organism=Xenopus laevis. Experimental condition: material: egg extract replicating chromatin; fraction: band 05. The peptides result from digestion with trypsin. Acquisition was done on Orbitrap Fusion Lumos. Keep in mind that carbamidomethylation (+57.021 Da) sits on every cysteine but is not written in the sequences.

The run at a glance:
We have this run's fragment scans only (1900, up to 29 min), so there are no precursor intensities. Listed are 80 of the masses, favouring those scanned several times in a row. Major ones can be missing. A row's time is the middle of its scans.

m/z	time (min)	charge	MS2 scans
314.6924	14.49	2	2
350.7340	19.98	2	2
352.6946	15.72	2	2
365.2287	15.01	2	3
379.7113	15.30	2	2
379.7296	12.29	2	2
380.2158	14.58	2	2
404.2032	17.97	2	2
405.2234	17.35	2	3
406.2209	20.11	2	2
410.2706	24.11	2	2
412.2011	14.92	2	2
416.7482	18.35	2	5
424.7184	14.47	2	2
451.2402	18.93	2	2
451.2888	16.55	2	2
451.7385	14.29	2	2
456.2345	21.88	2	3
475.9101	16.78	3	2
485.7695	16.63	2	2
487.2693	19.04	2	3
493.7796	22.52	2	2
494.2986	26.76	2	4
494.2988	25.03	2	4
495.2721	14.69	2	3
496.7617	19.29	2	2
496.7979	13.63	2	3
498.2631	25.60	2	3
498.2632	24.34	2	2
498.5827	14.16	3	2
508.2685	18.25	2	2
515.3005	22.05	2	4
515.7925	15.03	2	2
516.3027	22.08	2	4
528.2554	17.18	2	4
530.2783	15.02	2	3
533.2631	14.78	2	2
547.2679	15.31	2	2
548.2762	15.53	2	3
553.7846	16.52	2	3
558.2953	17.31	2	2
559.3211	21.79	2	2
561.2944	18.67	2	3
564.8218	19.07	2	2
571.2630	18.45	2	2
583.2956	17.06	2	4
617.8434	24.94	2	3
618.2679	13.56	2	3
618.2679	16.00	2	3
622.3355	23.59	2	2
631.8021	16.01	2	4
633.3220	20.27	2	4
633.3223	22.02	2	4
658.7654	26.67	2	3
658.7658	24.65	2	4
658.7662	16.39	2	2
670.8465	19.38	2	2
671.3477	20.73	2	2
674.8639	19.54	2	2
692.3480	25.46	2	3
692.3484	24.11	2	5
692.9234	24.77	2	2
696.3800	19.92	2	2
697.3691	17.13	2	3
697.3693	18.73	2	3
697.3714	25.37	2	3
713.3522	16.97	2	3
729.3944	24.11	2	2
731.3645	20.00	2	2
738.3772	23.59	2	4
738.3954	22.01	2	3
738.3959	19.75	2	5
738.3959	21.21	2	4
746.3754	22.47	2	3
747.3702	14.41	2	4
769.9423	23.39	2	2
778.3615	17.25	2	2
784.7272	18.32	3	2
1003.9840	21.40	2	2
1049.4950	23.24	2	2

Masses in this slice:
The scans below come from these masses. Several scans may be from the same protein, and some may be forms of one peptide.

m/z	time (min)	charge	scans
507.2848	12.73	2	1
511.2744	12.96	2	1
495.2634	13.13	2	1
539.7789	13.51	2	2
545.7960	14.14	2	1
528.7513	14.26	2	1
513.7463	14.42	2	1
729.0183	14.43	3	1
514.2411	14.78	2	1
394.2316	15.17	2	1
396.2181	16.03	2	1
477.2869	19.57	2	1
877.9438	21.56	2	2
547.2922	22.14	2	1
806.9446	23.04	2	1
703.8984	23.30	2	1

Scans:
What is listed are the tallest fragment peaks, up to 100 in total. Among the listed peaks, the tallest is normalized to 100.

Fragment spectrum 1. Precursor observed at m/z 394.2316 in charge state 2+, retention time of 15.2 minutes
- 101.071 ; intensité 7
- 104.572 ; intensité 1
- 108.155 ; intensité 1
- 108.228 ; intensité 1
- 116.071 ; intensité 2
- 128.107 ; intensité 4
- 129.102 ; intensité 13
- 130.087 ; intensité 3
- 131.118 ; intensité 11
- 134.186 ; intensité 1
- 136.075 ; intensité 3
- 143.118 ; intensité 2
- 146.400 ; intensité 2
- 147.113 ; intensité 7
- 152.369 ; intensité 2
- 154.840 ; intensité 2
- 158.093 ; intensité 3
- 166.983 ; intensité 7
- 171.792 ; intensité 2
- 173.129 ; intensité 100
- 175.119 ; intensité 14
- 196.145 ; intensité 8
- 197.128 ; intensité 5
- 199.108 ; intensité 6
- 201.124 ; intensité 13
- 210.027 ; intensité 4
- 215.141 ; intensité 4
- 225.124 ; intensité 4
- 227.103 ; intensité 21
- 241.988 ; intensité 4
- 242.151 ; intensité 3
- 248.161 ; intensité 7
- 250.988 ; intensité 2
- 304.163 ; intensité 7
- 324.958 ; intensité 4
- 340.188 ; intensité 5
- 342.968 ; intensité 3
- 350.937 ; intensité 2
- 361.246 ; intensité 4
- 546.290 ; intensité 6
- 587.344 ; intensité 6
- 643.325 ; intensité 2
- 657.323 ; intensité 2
Best match: TVPEITK (doubtful, 30%)
Labelled peaks: 147.113: y1, 248.161: y2, 361.246: y3, 587.344: y5, 201.124: b2, 129.102: y1-H2O, 130.087: y1-NH3, 173.129: a2, 197.128: VP internal, 199.108: PE-CO internal, 215.141: IT internal, 227.103: PE internal, 340.188: PEI internal

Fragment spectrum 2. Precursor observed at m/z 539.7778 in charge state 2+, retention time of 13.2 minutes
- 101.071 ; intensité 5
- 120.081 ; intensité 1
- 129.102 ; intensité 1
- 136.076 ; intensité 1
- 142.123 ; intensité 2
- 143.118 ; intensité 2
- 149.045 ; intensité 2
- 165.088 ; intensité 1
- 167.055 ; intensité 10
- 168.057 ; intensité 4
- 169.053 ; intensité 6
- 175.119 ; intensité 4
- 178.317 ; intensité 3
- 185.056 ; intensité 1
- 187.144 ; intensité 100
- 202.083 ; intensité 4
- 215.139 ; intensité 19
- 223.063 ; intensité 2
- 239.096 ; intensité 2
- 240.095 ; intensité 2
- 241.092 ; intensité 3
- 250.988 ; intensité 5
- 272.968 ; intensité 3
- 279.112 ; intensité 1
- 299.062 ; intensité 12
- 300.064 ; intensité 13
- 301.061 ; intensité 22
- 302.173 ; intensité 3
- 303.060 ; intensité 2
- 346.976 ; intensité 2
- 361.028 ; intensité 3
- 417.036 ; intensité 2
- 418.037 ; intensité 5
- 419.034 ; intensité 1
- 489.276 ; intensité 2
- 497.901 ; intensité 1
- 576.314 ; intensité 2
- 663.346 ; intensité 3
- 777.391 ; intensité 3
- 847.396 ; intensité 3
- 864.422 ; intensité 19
Best match: TISNSSSINR (confident, 99%)
Labelled peaks: 175.119: y1, 489.276: y4, 576.314: y5, 663.346: y6, 777.391: y7, 864.422: y8, 215.139: b2, 302.173: b3, 847.396: y8-NH3, 187.144: a2, 202.083: SN internal

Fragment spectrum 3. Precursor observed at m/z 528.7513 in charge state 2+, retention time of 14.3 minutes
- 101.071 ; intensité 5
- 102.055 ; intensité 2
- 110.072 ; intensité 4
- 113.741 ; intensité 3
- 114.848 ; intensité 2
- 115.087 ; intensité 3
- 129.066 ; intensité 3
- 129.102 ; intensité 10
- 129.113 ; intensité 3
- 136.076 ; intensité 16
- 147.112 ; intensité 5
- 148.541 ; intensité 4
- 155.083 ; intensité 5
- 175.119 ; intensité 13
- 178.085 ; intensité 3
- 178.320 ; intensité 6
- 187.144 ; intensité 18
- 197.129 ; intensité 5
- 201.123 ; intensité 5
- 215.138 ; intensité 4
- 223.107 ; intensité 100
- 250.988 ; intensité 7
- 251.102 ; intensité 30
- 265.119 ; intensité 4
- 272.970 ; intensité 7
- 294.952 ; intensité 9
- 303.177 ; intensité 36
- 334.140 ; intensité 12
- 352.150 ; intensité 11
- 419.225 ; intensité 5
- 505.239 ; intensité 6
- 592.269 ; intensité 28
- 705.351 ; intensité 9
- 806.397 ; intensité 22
Best match: SYTLSSDQR (confident, 99%)
Labelled peaks: 175.119: y1, 303.177: y2, 505.239: y4, 592.269: y5, 705.351: y6, 806.397: y7, 251.102: b2, 352.150: b3, 334.140: b3-H2O, 223.107: a2, 187.144: TL-CO internal, 197.129: TL-H2O internal, 201.123: LS internal, 215.138: TL internal, 265.119: YT internal, 101.071: immonium Q, 129.113: immonium R, 136.076: immonium Y

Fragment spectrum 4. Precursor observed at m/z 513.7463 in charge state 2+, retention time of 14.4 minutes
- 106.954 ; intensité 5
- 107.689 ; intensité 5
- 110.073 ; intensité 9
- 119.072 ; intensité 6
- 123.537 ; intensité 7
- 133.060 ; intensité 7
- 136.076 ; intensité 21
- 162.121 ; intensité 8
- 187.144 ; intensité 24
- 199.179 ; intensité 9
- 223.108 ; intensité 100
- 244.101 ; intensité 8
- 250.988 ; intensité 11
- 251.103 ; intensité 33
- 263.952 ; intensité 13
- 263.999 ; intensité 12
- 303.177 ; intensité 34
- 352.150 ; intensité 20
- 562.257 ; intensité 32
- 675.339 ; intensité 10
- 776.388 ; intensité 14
Best match: SYTLGSDQR (confident, 99%)
Labelled peaks: 303.177: y2, 562.257: y5, 675.339: y6, 776.388: y7, 251.103: b2, 352.150: b3, 223.108: a2, 136.076: immonium Y

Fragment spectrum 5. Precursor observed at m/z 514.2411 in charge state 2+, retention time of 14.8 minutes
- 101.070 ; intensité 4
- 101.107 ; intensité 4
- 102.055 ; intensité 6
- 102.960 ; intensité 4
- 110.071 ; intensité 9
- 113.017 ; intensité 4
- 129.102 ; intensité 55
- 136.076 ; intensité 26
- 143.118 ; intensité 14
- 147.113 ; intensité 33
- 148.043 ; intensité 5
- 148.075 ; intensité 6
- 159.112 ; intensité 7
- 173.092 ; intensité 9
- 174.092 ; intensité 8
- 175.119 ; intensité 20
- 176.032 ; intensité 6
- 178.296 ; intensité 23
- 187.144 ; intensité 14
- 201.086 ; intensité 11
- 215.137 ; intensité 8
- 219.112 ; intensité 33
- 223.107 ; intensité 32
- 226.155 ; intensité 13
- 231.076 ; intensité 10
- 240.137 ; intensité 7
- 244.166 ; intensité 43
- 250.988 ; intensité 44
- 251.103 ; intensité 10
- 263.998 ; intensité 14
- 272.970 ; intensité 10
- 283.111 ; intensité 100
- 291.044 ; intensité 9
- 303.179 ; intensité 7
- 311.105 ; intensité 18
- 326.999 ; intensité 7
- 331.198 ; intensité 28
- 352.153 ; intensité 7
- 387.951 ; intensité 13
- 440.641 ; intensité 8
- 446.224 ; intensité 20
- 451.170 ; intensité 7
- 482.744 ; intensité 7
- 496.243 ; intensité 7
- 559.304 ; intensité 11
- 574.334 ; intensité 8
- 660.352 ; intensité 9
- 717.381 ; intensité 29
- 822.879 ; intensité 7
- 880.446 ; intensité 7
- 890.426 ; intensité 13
Best match: M[Oxidation]YGTIDSPK (confident, 99%)
Labelled peaks: 147.113: y1, 244.166: y2, 331.198: y3, 446.224: y4, 559.304: y5, 660.352: y6, 717.381: y7, 880.446: y8, 311.105: b2, 129.102: y1-H2O, 226.155: y2-H2O, 451.170: b4-H2O, 283.111: a2, 187.144: TI-CO internal, 215.137: TI internal, 101.107: immonium K, 136.076: immonium Y

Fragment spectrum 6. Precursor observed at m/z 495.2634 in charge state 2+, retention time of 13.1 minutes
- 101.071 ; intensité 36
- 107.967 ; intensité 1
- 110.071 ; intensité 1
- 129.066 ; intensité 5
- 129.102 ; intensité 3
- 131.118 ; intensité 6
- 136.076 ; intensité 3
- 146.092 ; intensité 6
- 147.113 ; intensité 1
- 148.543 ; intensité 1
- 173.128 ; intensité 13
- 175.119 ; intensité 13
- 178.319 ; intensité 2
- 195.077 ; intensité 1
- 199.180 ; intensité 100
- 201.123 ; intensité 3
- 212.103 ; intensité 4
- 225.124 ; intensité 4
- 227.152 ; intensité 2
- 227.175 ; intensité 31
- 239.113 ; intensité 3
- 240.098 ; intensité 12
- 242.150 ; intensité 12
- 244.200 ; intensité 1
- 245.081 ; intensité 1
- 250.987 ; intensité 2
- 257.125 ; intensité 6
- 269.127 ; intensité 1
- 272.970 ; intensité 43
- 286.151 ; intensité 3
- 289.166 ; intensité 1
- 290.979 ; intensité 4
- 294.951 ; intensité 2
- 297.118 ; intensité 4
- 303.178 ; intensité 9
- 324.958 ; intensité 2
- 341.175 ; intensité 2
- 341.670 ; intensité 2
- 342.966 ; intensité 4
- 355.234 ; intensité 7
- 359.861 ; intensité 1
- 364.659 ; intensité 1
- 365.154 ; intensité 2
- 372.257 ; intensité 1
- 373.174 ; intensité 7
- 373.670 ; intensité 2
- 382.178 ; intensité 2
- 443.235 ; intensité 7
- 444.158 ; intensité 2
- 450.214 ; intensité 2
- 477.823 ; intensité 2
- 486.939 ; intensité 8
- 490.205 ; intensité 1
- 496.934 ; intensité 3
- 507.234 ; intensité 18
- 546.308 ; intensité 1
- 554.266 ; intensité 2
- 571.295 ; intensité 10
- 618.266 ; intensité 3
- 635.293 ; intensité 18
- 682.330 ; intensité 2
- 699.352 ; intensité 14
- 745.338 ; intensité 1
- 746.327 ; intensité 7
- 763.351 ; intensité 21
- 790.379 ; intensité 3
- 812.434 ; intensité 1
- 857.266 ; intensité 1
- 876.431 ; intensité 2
Best match: LLQQGM[Oxidation]QR (confident, 99%)
Labelled peaks: 175.119: y1, 303.178: y2, 450.214: y3, 507.234: y4, 635.293: y5, 763.351: y6, 382.178: y6²⁺, 876.431: y7, 227.175: b2, 355.234: b3, 286.151: y2-NH3, 443.235: y4-CH4SO, 490.205: y4-NH3, 571.295: y5-CH4SO, 618.266: y5-NH3, 699.352: y6-CH4SO, 746.327: y6-NH3, 373.670: y6-NH3²⁺, 812.434: y7-CH4SO, 199.180: a2, 242.150: LQ internal, 257.125: QQ internal, 101.071: immonium Q

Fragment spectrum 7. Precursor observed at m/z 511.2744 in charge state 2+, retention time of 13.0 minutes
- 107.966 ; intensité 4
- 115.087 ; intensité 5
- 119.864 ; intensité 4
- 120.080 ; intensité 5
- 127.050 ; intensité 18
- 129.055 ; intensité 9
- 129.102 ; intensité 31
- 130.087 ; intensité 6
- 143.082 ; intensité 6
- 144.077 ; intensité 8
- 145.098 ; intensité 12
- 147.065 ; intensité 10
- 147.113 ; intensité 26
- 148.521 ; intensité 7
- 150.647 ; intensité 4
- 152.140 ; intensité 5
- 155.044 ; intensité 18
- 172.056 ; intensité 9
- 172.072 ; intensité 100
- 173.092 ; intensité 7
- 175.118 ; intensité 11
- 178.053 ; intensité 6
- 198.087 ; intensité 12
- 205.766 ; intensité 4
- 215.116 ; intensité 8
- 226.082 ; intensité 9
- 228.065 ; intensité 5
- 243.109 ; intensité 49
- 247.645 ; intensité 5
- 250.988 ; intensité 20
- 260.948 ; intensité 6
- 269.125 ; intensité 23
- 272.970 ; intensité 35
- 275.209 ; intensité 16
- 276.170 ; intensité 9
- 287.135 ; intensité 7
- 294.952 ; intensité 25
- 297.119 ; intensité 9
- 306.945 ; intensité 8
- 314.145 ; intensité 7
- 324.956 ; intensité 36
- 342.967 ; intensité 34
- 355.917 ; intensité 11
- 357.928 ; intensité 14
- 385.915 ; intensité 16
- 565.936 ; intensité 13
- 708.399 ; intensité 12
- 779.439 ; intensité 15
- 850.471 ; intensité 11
Best match: GNAATNAFKK (confident, 99%)
Labelled peaks: 147.113: y1, 275.209: y2, 708.399: y6, 779.439: y7, 850.471: y8, 172.072: b2, 243.109: b3, 314.145: b4, 129.102: y1-H2O, 130.087: y1-NH3, 155.044: b2-NH3, 226.082: b3-NH3, 297.119: b4-NH3, 144.077: a2, 215.116: a3, 115.087: AA-CO internal, 143.082: AA internal, 145.098: AT-CO internal, 173.092: AT internal, 269.125: ATN-H2O internal, 276.170: FK internal, 287.135: ATN internal, 120.080: immonium F

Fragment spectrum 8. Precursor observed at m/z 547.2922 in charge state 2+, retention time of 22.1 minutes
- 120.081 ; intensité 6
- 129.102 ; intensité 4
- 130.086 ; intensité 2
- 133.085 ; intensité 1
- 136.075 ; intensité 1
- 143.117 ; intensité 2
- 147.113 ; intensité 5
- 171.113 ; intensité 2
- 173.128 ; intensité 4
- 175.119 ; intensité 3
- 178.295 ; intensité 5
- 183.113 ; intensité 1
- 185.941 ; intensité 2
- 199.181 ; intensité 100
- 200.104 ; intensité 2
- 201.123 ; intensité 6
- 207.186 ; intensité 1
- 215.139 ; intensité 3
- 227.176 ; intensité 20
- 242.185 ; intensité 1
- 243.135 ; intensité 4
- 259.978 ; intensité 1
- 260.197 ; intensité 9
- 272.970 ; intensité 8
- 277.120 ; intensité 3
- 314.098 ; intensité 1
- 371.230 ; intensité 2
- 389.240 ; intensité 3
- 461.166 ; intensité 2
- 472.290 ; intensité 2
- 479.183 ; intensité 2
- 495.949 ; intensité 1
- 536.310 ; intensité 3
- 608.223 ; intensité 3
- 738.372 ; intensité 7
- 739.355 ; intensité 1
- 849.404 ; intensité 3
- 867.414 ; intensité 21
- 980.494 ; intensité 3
Best match: LIESDFELK (confident, 99%)
Labelled peaks: 147.113: y1, 260.197: y2, 389.240: y3, 536.310: y4, 738.372: y6, 867.414: y7, 980.494: y8, 227.176: b2, 129.102: y1-H2O, 130.086: y1-NH3, 242.185: y2-H2O, 371.230: y3-H2O, 849.404: y7-H2O, 199.181: a2, 215.139: IE-CO internal, 243.135: IE internal, 277.120: FE internal, 120.081: immonium F

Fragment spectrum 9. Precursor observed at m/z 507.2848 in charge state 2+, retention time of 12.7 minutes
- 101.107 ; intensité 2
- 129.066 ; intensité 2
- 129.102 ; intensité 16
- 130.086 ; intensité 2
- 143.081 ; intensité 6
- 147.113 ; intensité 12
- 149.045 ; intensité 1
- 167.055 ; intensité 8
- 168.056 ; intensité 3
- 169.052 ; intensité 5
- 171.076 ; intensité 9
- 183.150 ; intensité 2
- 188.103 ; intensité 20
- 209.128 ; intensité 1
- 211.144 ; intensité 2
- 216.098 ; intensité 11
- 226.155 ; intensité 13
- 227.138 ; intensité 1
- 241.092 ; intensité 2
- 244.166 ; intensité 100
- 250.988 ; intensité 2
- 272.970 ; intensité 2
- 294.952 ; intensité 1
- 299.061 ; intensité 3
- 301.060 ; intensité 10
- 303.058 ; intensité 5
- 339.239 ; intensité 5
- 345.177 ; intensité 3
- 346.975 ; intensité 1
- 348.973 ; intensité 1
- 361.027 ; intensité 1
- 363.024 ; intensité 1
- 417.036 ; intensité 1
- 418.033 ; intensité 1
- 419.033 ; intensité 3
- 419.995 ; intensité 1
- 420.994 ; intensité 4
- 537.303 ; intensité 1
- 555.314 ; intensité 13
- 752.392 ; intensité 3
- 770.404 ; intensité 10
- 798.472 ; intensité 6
Best match: NTPLKTDPK (fairly confident, 90%)
Labelled peaks: 147.113: y1, 244.166: y2, 798.472: y7, 216.098: b2, 770.404: b7, 129.102: y1-H2O, 130.086: y1-NH3, 226.155: y2-H2O, 227.138: y2-NH3, 537.303: b5-NH3, 752.392: b7-H2O, 188.103: a2, 183.150: PL-CO internal, 211.144: PL internal, 339.239: PLK internal, 345.177: KTD internal, 555.314: PLKTD internal, 101.107: immonium K

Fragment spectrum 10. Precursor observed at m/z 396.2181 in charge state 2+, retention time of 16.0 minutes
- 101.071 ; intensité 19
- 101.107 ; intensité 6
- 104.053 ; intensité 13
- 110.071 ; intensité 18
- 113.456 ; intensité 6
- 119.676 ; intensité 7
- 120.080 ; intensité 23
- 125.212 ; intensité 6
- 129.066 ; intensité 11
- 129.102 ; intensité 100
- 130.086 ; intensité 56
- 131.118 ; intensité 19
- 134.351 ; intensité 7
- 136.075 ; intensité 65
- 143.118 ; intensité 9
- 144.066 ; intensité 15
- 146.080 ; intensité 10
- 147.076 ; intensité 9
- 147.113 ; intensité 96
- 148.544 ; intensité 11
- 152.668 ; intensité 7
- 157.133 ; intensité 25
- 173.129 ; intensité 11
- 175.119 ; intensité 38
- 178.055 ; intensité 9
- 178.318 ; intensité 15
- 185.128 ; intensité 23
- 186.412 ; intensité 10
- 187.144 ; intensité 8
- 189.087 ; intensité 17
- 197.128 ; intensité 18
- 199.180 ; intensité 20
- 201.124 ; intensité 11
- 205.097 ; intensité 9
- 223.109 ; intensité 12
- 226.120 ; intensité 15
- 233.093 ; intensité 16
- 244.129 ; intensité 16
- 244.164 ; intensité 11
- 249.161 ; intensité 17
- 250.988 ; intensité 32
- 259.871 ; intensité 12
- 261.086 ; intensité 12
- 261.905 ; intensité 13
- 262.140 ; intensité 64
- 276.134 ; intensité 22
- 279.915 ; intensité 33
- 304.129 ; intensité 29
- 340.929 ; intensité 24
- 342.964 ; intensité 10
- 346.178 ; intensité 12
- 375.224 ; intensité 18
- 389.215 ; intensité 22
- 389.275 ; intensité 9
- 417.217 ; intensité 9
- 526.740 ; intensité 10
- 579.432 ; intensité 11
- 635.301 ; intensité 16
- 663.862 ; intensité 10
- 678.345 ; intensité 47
Best match: no reliable match

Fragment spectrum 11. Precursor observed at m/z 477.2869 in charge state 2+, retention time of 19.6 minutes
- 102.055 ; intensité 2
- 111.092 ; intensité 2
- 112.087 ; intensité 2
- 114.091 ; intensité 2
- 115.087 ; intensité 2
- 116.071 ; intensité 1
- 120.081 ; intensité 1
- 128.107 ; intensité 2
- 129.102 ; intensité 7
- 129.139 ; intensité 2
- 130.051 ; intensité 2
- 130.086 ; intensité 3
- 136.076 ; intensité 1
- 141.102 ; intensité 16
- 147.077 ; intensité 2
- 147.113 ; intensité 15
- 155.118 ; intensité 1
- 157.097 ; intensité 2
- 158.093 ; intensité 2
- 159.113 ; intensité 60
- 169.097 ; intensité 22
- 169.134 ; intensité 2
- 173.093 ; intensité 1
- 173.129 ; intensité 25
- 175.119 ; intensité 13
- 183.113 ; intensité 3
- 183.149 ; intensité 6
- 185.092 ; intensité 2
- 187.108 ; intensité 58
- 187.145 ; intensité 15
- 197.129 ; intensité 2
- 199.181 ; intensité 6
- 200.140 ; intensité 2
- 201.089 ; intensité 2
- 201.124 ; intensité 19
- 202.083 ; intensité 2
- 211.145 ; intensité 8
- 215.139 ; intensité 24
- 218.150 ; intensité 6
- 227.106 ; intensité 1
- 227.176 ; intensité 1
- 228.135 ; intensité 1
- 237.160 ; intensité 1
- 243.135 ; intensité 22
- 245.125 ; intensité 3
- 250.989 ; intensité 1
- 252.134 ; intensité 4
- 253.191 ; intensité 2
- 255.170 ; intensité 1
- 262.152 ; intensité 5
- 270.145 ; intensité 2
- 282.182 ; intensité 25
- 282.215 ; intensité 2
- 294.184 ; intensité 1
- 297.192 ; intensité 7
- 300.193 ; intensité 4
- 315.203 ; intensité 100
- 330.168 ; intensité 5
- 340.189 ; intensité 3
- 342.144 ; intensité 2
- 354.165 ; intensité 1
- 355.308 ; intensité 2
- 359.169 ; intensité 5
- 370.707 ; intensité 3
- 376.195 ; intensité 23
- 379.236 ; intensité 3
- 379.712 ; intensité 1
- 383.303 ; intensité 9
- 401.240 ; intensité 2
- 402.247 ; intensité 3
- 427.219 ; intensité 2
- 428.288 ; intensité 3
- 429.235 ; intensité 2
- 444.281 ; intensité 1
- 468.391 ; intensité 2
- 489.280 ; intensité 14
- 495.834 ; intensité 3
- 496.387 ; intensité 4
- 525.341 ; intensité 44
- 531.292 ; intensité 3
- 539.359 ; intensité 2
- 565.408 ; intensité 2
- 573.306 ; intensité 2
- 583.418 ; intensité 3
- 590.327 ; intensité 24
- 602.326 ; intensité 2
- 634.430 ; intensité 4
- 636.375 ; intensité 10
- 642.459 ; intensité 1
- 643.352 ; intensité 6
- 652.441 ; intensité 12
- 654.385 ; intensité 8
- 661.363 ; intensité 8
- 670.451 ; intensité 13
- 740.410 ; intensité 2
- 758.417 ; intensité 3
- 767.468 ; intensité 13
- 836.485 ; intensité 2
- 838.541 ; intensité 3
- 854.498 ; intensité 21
Best match: VSLEPLPAK (confident, 99%)
Labelled peaks: 147.113: y1, 218.150: y2, 315.203: y3, 428.288: y4, 525.341: y5, 654.385: y6, 767.468: y7, 854.498: y8, 187.108: b2, 300.193: b3, 429.235: b4, 129.102: y1-H2O, 130.086: y1-NH3, 200.140: y2-H2O, 201.124: y2-NH3, 297.192: y3-H2O, 636.375: y6-H2O, 836.485: y8-H2O, 169.097: b2-H2O, 282.182: b3-H2O, 159.113: a2, 401.240: a4, 183.149: PL-CO internal, 211.145: PL internal, 215.139: LE-CO internal, 243.135: LE internal, 330.168: SLE internal, 340.189: LEP internal, 379.236: PLPA internal, 427.219: SLEP internal, 102.055: immonium E

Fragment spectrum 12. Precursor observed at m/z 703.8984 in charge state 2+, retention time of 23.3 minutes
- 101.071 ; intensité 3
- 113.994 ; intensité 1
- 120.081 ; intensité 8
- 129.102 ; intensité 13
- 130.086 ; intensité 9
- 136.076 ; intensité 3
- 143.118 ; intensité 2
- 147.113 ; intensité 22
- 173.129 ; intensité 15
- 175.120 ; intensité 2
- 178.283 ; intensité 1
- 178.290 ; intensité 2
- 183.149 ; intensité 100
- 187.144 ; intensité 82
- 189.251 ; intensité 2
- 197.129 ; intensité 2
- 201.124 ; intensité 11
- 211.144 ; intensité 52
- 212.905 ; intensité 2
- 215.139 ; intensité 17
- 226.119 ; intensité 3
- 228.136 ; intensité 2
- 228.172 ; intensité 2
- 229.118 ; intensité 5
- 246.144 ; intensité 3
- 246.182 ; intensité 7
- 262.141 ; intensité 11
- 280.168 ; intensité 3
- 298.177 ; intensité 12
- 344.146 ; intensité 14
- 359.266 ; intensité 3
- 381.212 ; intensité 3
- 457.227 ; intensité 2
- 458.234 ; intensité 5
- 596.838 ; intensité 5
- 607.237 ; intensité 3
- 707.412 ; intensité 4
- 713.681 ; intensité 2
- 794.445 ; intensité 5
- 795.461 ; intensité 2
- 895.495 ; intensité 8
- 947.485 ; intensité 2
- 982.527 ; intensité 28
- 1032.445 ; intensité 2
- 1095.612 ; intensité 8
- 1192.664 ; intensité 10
Best match: TIPLSTSSNFLVK (confident, 99%)
Labelled peaks: 147.113: y1, 246.182: y2, 359.266: y3, 707.412: y6, 794.445: y7, 895.495: y8, 982.527: y9, 1095.612: y10, 1192.664: y11, 596.838: y11²⁺, 215.139: b2, 129.102: y1-H2O, 130.086: y1-NH3, 228.172: y2-H2O, 197.129: b2-H2O, 187.144: a2, 173.129: LS-CO internal, 183.149: IP-CO internal, 201.124: LS internal, 211.144: IP internal, 280.168: PLS-H2O internal, 298.177: PLS internal, 120.081: immonium F

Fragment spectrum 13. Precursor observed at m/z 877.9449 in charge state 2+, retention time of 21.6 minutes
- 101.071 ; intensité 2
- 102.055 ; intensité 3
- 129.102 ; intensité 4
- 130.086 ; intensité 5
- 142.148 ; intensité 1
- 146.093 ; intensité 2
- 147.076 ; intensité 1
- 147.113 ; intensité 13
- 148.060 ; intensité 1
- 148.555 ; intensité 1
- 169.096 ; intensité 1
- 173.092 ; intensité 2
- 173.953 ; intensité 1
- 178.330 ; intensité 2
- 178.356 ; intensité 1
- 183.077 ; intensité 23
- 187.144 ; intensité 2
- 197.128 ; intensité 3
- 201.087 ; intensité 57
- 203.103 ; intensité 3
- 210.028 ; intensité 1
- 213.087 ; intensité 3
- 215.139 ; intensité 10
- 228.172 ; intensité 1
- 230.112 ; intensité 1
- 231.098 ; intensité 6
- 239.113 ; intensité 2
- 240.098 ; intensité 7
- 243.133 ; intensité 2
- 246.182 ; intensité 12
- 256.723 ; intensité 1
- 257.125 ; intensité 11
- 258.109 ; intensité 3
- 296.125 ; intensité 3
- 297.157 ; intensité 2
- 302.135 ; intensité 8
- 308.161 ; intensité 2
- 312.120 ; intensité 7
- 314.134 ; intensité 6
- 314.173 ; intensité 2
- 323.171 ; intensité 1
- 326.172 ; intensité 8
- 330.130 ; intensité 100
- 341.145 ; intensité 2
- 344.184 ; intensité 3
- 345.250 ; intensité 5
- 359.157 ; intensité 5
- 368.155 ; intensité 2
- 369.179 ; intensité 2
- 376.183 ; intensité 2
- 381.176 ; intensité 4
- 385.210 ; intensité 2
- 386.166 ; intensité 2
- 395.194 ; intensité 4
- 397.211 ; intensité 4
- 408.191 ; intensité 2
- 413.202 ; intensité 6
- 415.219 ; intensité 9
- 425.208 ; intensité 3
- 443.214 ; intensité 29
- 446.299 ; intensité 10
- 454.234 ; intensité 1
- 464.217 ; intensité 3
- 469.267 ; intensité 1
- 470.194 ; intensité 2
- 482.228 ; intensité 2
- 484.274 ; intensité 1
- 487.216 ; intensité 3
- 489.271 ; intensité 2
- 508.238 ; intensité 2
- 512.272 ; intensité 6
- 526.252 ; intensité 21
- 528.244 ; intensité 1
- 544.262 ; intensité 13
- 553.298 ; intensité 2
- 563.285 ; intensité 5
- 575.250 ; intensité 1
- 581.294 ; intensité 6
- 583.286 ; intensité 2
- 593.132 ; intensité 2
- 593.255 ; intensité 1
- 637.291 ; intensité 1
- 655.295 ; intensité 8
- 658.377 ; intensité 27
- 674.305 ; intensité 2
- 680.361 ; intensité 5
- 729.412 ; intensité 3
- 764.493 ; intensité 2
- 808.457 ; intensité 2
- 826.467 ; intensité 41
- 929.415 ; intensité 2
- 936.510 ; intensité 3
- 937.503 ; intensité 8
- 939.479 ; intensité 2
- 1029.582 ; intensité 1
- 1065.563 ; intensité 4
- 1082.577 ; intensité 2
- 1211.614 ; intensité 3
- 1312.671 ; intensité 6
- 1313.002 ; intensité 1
Best match: [Acetyl]-SAEITEQQPAPDTVVK (confident, 99%)
Labelled peaks: 147.113: y1, 246.182: y2, 345.250: y3, 446.299: y4, 658.377: y6, 729.412: y7, 826.467: y8, 1082.577: y10, 1211.614: y11, 1312.671: y12, 201.087: b2, 330.130: b3, 443.214: b4, 544.262: b5, 929.415: b8, 129.102: y1-H2O, 130.086: y1-NH3, 228.172: y2-H2O, 808.457: y8-H2O, 936.510: y9-H2O, 937.503: y9-NH3, 1065.563: y10-NH3, 183.077: b2-H2O, 312.120: b3-H2O, 425.208: b4-H2O, 526.252: b5-H2O, 655.295: b6-H2O, 102.055: a1, 173.092: a2, 302.135: a3, 415.219: a4, 169.096: PA internal, 187.144: IT-CO internal, 197.128: IT-H2O internal, 203.103: TE-CO internal, 213.087: PD internal, 215.139: IT internal, 230.112: EQ-CO internal, 231.098: TE internal, 240.098: EQ-H2O internal, 243.133: EI internal, 257.125: QQ internal, 258.109: EQ internal, 296.125: PDT-H2O internal, 297.157: QPA internal, 314.134: PDT internal, 314.173: AEI internal, 326.172: EIT-H2O internal, 341.145: TEQ-H2O internal, 344.184: EIT internal, 359.157: TEQ internal, 368.155: EQQ-H2O internal, 381.176: PAPD internal, 386.166: EQQ internal, 413.202: PDTV internal, 482.228: PAPDT internal, 487.216: TEQQ internal, 512.272: PDTVV internal, 581.294: PAPDTV internal, 101.071: immonium Q

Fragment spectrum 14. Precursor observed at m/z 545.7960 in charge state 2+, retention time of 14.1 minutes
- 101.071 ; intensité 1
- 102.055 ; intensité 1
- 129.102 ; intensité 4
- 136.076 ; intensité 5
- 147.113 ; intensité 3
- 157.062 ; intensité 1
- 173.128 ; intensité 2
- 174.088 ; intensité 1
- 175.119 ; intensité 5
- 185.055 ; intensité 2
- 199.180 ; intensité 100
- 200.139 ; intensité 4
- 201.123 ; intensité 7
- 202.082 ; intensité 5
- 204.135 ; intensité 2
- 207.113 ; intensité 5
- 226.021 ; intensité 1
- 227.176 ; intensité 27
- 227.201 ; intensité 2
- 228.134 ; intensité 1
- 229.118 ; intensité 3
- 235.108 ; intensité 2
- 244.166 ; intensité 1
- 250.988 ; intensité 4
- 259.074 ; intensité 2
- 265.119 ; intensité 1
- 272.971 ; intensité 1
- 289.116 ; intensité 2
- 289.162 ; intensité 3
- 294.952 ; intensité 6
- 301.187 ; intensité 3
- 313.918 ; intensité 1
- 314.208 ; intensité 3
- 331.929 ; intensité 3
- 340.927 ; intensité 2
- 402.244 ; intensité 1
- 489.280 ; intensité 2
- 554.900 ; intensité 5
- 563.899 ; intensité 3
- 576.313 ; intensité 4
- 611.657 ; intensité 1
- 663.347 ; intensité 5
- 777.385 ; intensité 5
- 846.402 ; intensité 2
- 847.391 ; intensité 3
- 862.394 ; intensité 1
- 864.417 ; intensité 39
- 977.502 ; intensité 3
Best match: IISNSSSINR (confident, 99%)
Labelled peaks: 175.119: y1, 289.162: y2, 402.244: y3, 489.280: y4, 576.313: y5, 663.347: y6, 777.385: y7, 864.417: y8, 977.502: y9, 227.176: b2, 314.208: b3, 846.402: y8-H2O, 847.391: y8-NH3, 199.180: a2, 173.128: IS-CO internal, 174.088: SN-CO internal, 200.139: IN-CO internal, 201.123: IS internal, 202.082: SN internal, 228.134: IN internal, 289.116: SNS internal

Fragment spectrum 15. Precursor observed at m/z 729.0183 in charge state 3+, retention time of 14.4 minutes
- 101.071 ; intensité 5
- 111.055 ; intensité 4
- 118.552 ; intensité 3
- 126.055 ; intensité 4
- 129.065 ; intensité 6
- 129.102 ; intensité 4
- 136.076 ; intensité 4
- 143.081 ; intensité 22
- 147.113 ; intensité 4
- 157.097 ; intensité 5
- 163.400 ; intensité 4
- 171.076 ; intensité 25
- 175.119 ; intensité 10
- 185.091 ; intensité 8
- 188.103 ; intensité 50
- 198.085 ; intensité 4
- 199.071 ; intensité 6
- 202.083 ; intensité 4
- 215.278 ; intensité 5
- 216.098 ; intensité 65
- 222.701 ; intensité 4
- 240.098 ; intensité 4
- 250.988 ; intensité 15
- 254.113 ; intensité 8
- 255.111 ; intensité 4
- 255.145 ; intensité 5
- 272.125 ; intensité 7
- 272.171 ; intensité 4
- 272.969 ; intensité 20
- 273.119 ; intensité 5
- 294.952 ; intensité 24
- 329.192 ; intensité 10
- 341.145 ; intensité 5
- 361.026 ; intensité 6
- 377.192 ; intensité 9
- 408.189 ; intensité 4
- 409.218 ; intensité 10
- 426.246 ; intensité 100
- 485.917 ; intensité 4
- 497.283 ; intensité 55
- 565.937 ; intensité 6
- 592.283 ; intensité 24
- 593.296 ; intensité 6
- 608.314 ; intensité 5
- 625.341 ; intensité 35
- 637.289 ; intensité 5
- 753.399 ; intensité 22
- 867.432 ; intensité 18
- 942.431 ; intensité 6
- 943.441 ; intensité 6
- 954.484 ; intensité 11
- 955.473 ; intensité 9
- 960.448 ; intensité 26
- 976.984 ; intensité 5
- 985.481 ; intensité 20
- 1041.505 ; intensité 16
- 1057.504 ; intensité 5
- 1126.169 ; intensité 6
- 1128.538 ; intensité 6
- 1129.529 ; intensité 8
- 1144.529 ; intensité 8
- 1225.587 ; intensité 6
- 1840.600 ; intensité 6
Best match: NTGYRPPSSPSSSNQQAPGPR (confident, 99%)
Labelled peaks: 175.119: y1, 272.171: y2, 329.192: y3, 426.246: y4, 497.283: y5, 625.341: y6, 753.399: y7, 1041.505: y10, 1128.538: y11, 1225.587: y12, 985.481: y19²⁺, 216.098: b2, 273.119: b3, 592.283: b5, 960.448: b9, 1057.504: b10, 1144.529: b11, 255.145: y2-NH3, 409.218: y4-NH3, 608.314: y6-NH3, 198.085: b2-H2O, 199.071: b2-NH3, 255.111: b3-H2O, 188.103: a2, 157.097: PS-CO internal, 185.091: PS internal, 202.083: SN internal, 254.113: PSS-H2O internal, 272.125: PSS internal, 377.192: GYR internal, 101.071: immonium Q, 136.076: immonium Y

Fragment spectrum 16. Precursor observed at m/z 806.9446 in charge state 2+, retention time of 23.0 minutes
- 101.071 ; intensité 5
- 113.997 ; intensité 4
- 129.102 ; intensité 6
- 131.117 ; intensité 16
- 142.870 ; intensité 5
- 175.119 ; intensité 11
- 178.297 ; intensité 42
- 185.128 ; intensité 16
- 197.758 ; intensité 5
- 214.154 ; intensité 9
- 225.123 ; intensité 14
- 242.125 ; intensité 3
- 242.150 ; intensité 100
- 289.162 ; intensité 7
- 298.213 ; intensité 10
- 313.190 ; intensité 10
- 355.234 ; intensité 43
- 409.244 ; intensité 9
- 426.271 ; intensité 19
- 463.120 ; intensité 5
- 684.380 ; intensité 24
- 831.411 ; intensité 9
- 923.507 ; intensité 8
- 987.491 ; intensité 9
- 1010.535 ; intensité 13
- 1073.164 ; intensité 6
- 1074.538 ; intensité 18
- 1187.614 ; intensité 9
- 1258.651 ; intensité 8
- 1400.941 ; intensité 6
Best match: LQLAISGVM[Oxidation]PGQLNR (confident, 99%)
Labelled peaks: 175.119: y1, 289.162: y2, 684.380: y6, 831.411: y7, 987.491: y9, 1074.538: y10, 1187.614: y11, 1258.651: y12, 242.150: b2, 355.234: b3, 426.271: b4, 923.507: y9-CH4SO, 1010.535: y10-CH4SO, 225.123: b2-NH3, 409.244: b4-NH3, 214.154: a2, 185.128: LA internal, 298.213: LAI internal, 101.071: immonium Q

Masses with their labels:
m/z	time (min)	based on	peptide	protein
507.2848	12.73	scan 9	NTPLKTDPK	incenp-a
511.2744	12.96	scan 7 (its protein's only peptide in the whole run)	GNAATNAFKK	FFA-1 (rests on one peptide)
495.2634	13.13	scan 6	LLQQGM[Oxidation]QR	ubn2.L
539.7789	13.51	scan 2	TISNSSSINR	a variant or close relative of ubn2.L
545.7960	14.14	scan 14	IISNSSSINR	ubn2.L
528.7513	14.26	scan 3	SYTLSSDQR	a variant or close relative of adnp.S
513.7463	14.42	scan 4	SYTLGSDQR	adnp.S
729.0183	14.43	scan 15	NTGYRPPSSPSSSNQQAPGPR	ubn2.L
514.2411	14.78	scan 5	M[Oxidation]YGTIDSPK	incenp-a (or a close relative)
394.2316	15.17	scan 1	TVPEITK (only a guess)	incenp-a, if the peptide is right
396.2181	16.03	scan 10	unknown	-
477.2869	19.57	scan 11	VSLEPLPAK	ubn2.L
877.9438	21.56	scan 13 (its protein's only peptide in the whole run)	[Acetyl]-SAEITEQQPAPDTVVK	SWI/SNF-related matrix-associated actin-dependent regulator of chromatin subfamily A member 5 (A0AA97PYP6) (rests on one peptide)
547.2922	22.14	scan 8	LIESDFELK	incenp-a
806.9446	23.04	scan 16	LQLAISGVM[Oxidation]PGQLNR	a variant or close relative of ubn2.L
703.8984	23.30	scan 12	TIPLSTSSNFLVK	ubn2.L

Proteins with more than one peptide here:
- Scans 2, 6, 11, 12, 14, 15 and 16: 7 peptides of Ubinuclein-2 (ubn2.L, A0A974D4G4) or of its close relatives.
- Scans 3 and 4: 2 peptides of Activity-dependent neuroprotector Homeobox protein (adnp.S, A0A1L8ELH0) or of its close relatives.
- Scans 5, 8 and 9: 3 peptides of Inner centromere protein A (incenp-a, O13024). These scans cover residues 170-178, 486-494 and 824-832 of its 873 residues. 1 of the peptides could also come from a close relative. Scan 1 may belong here too.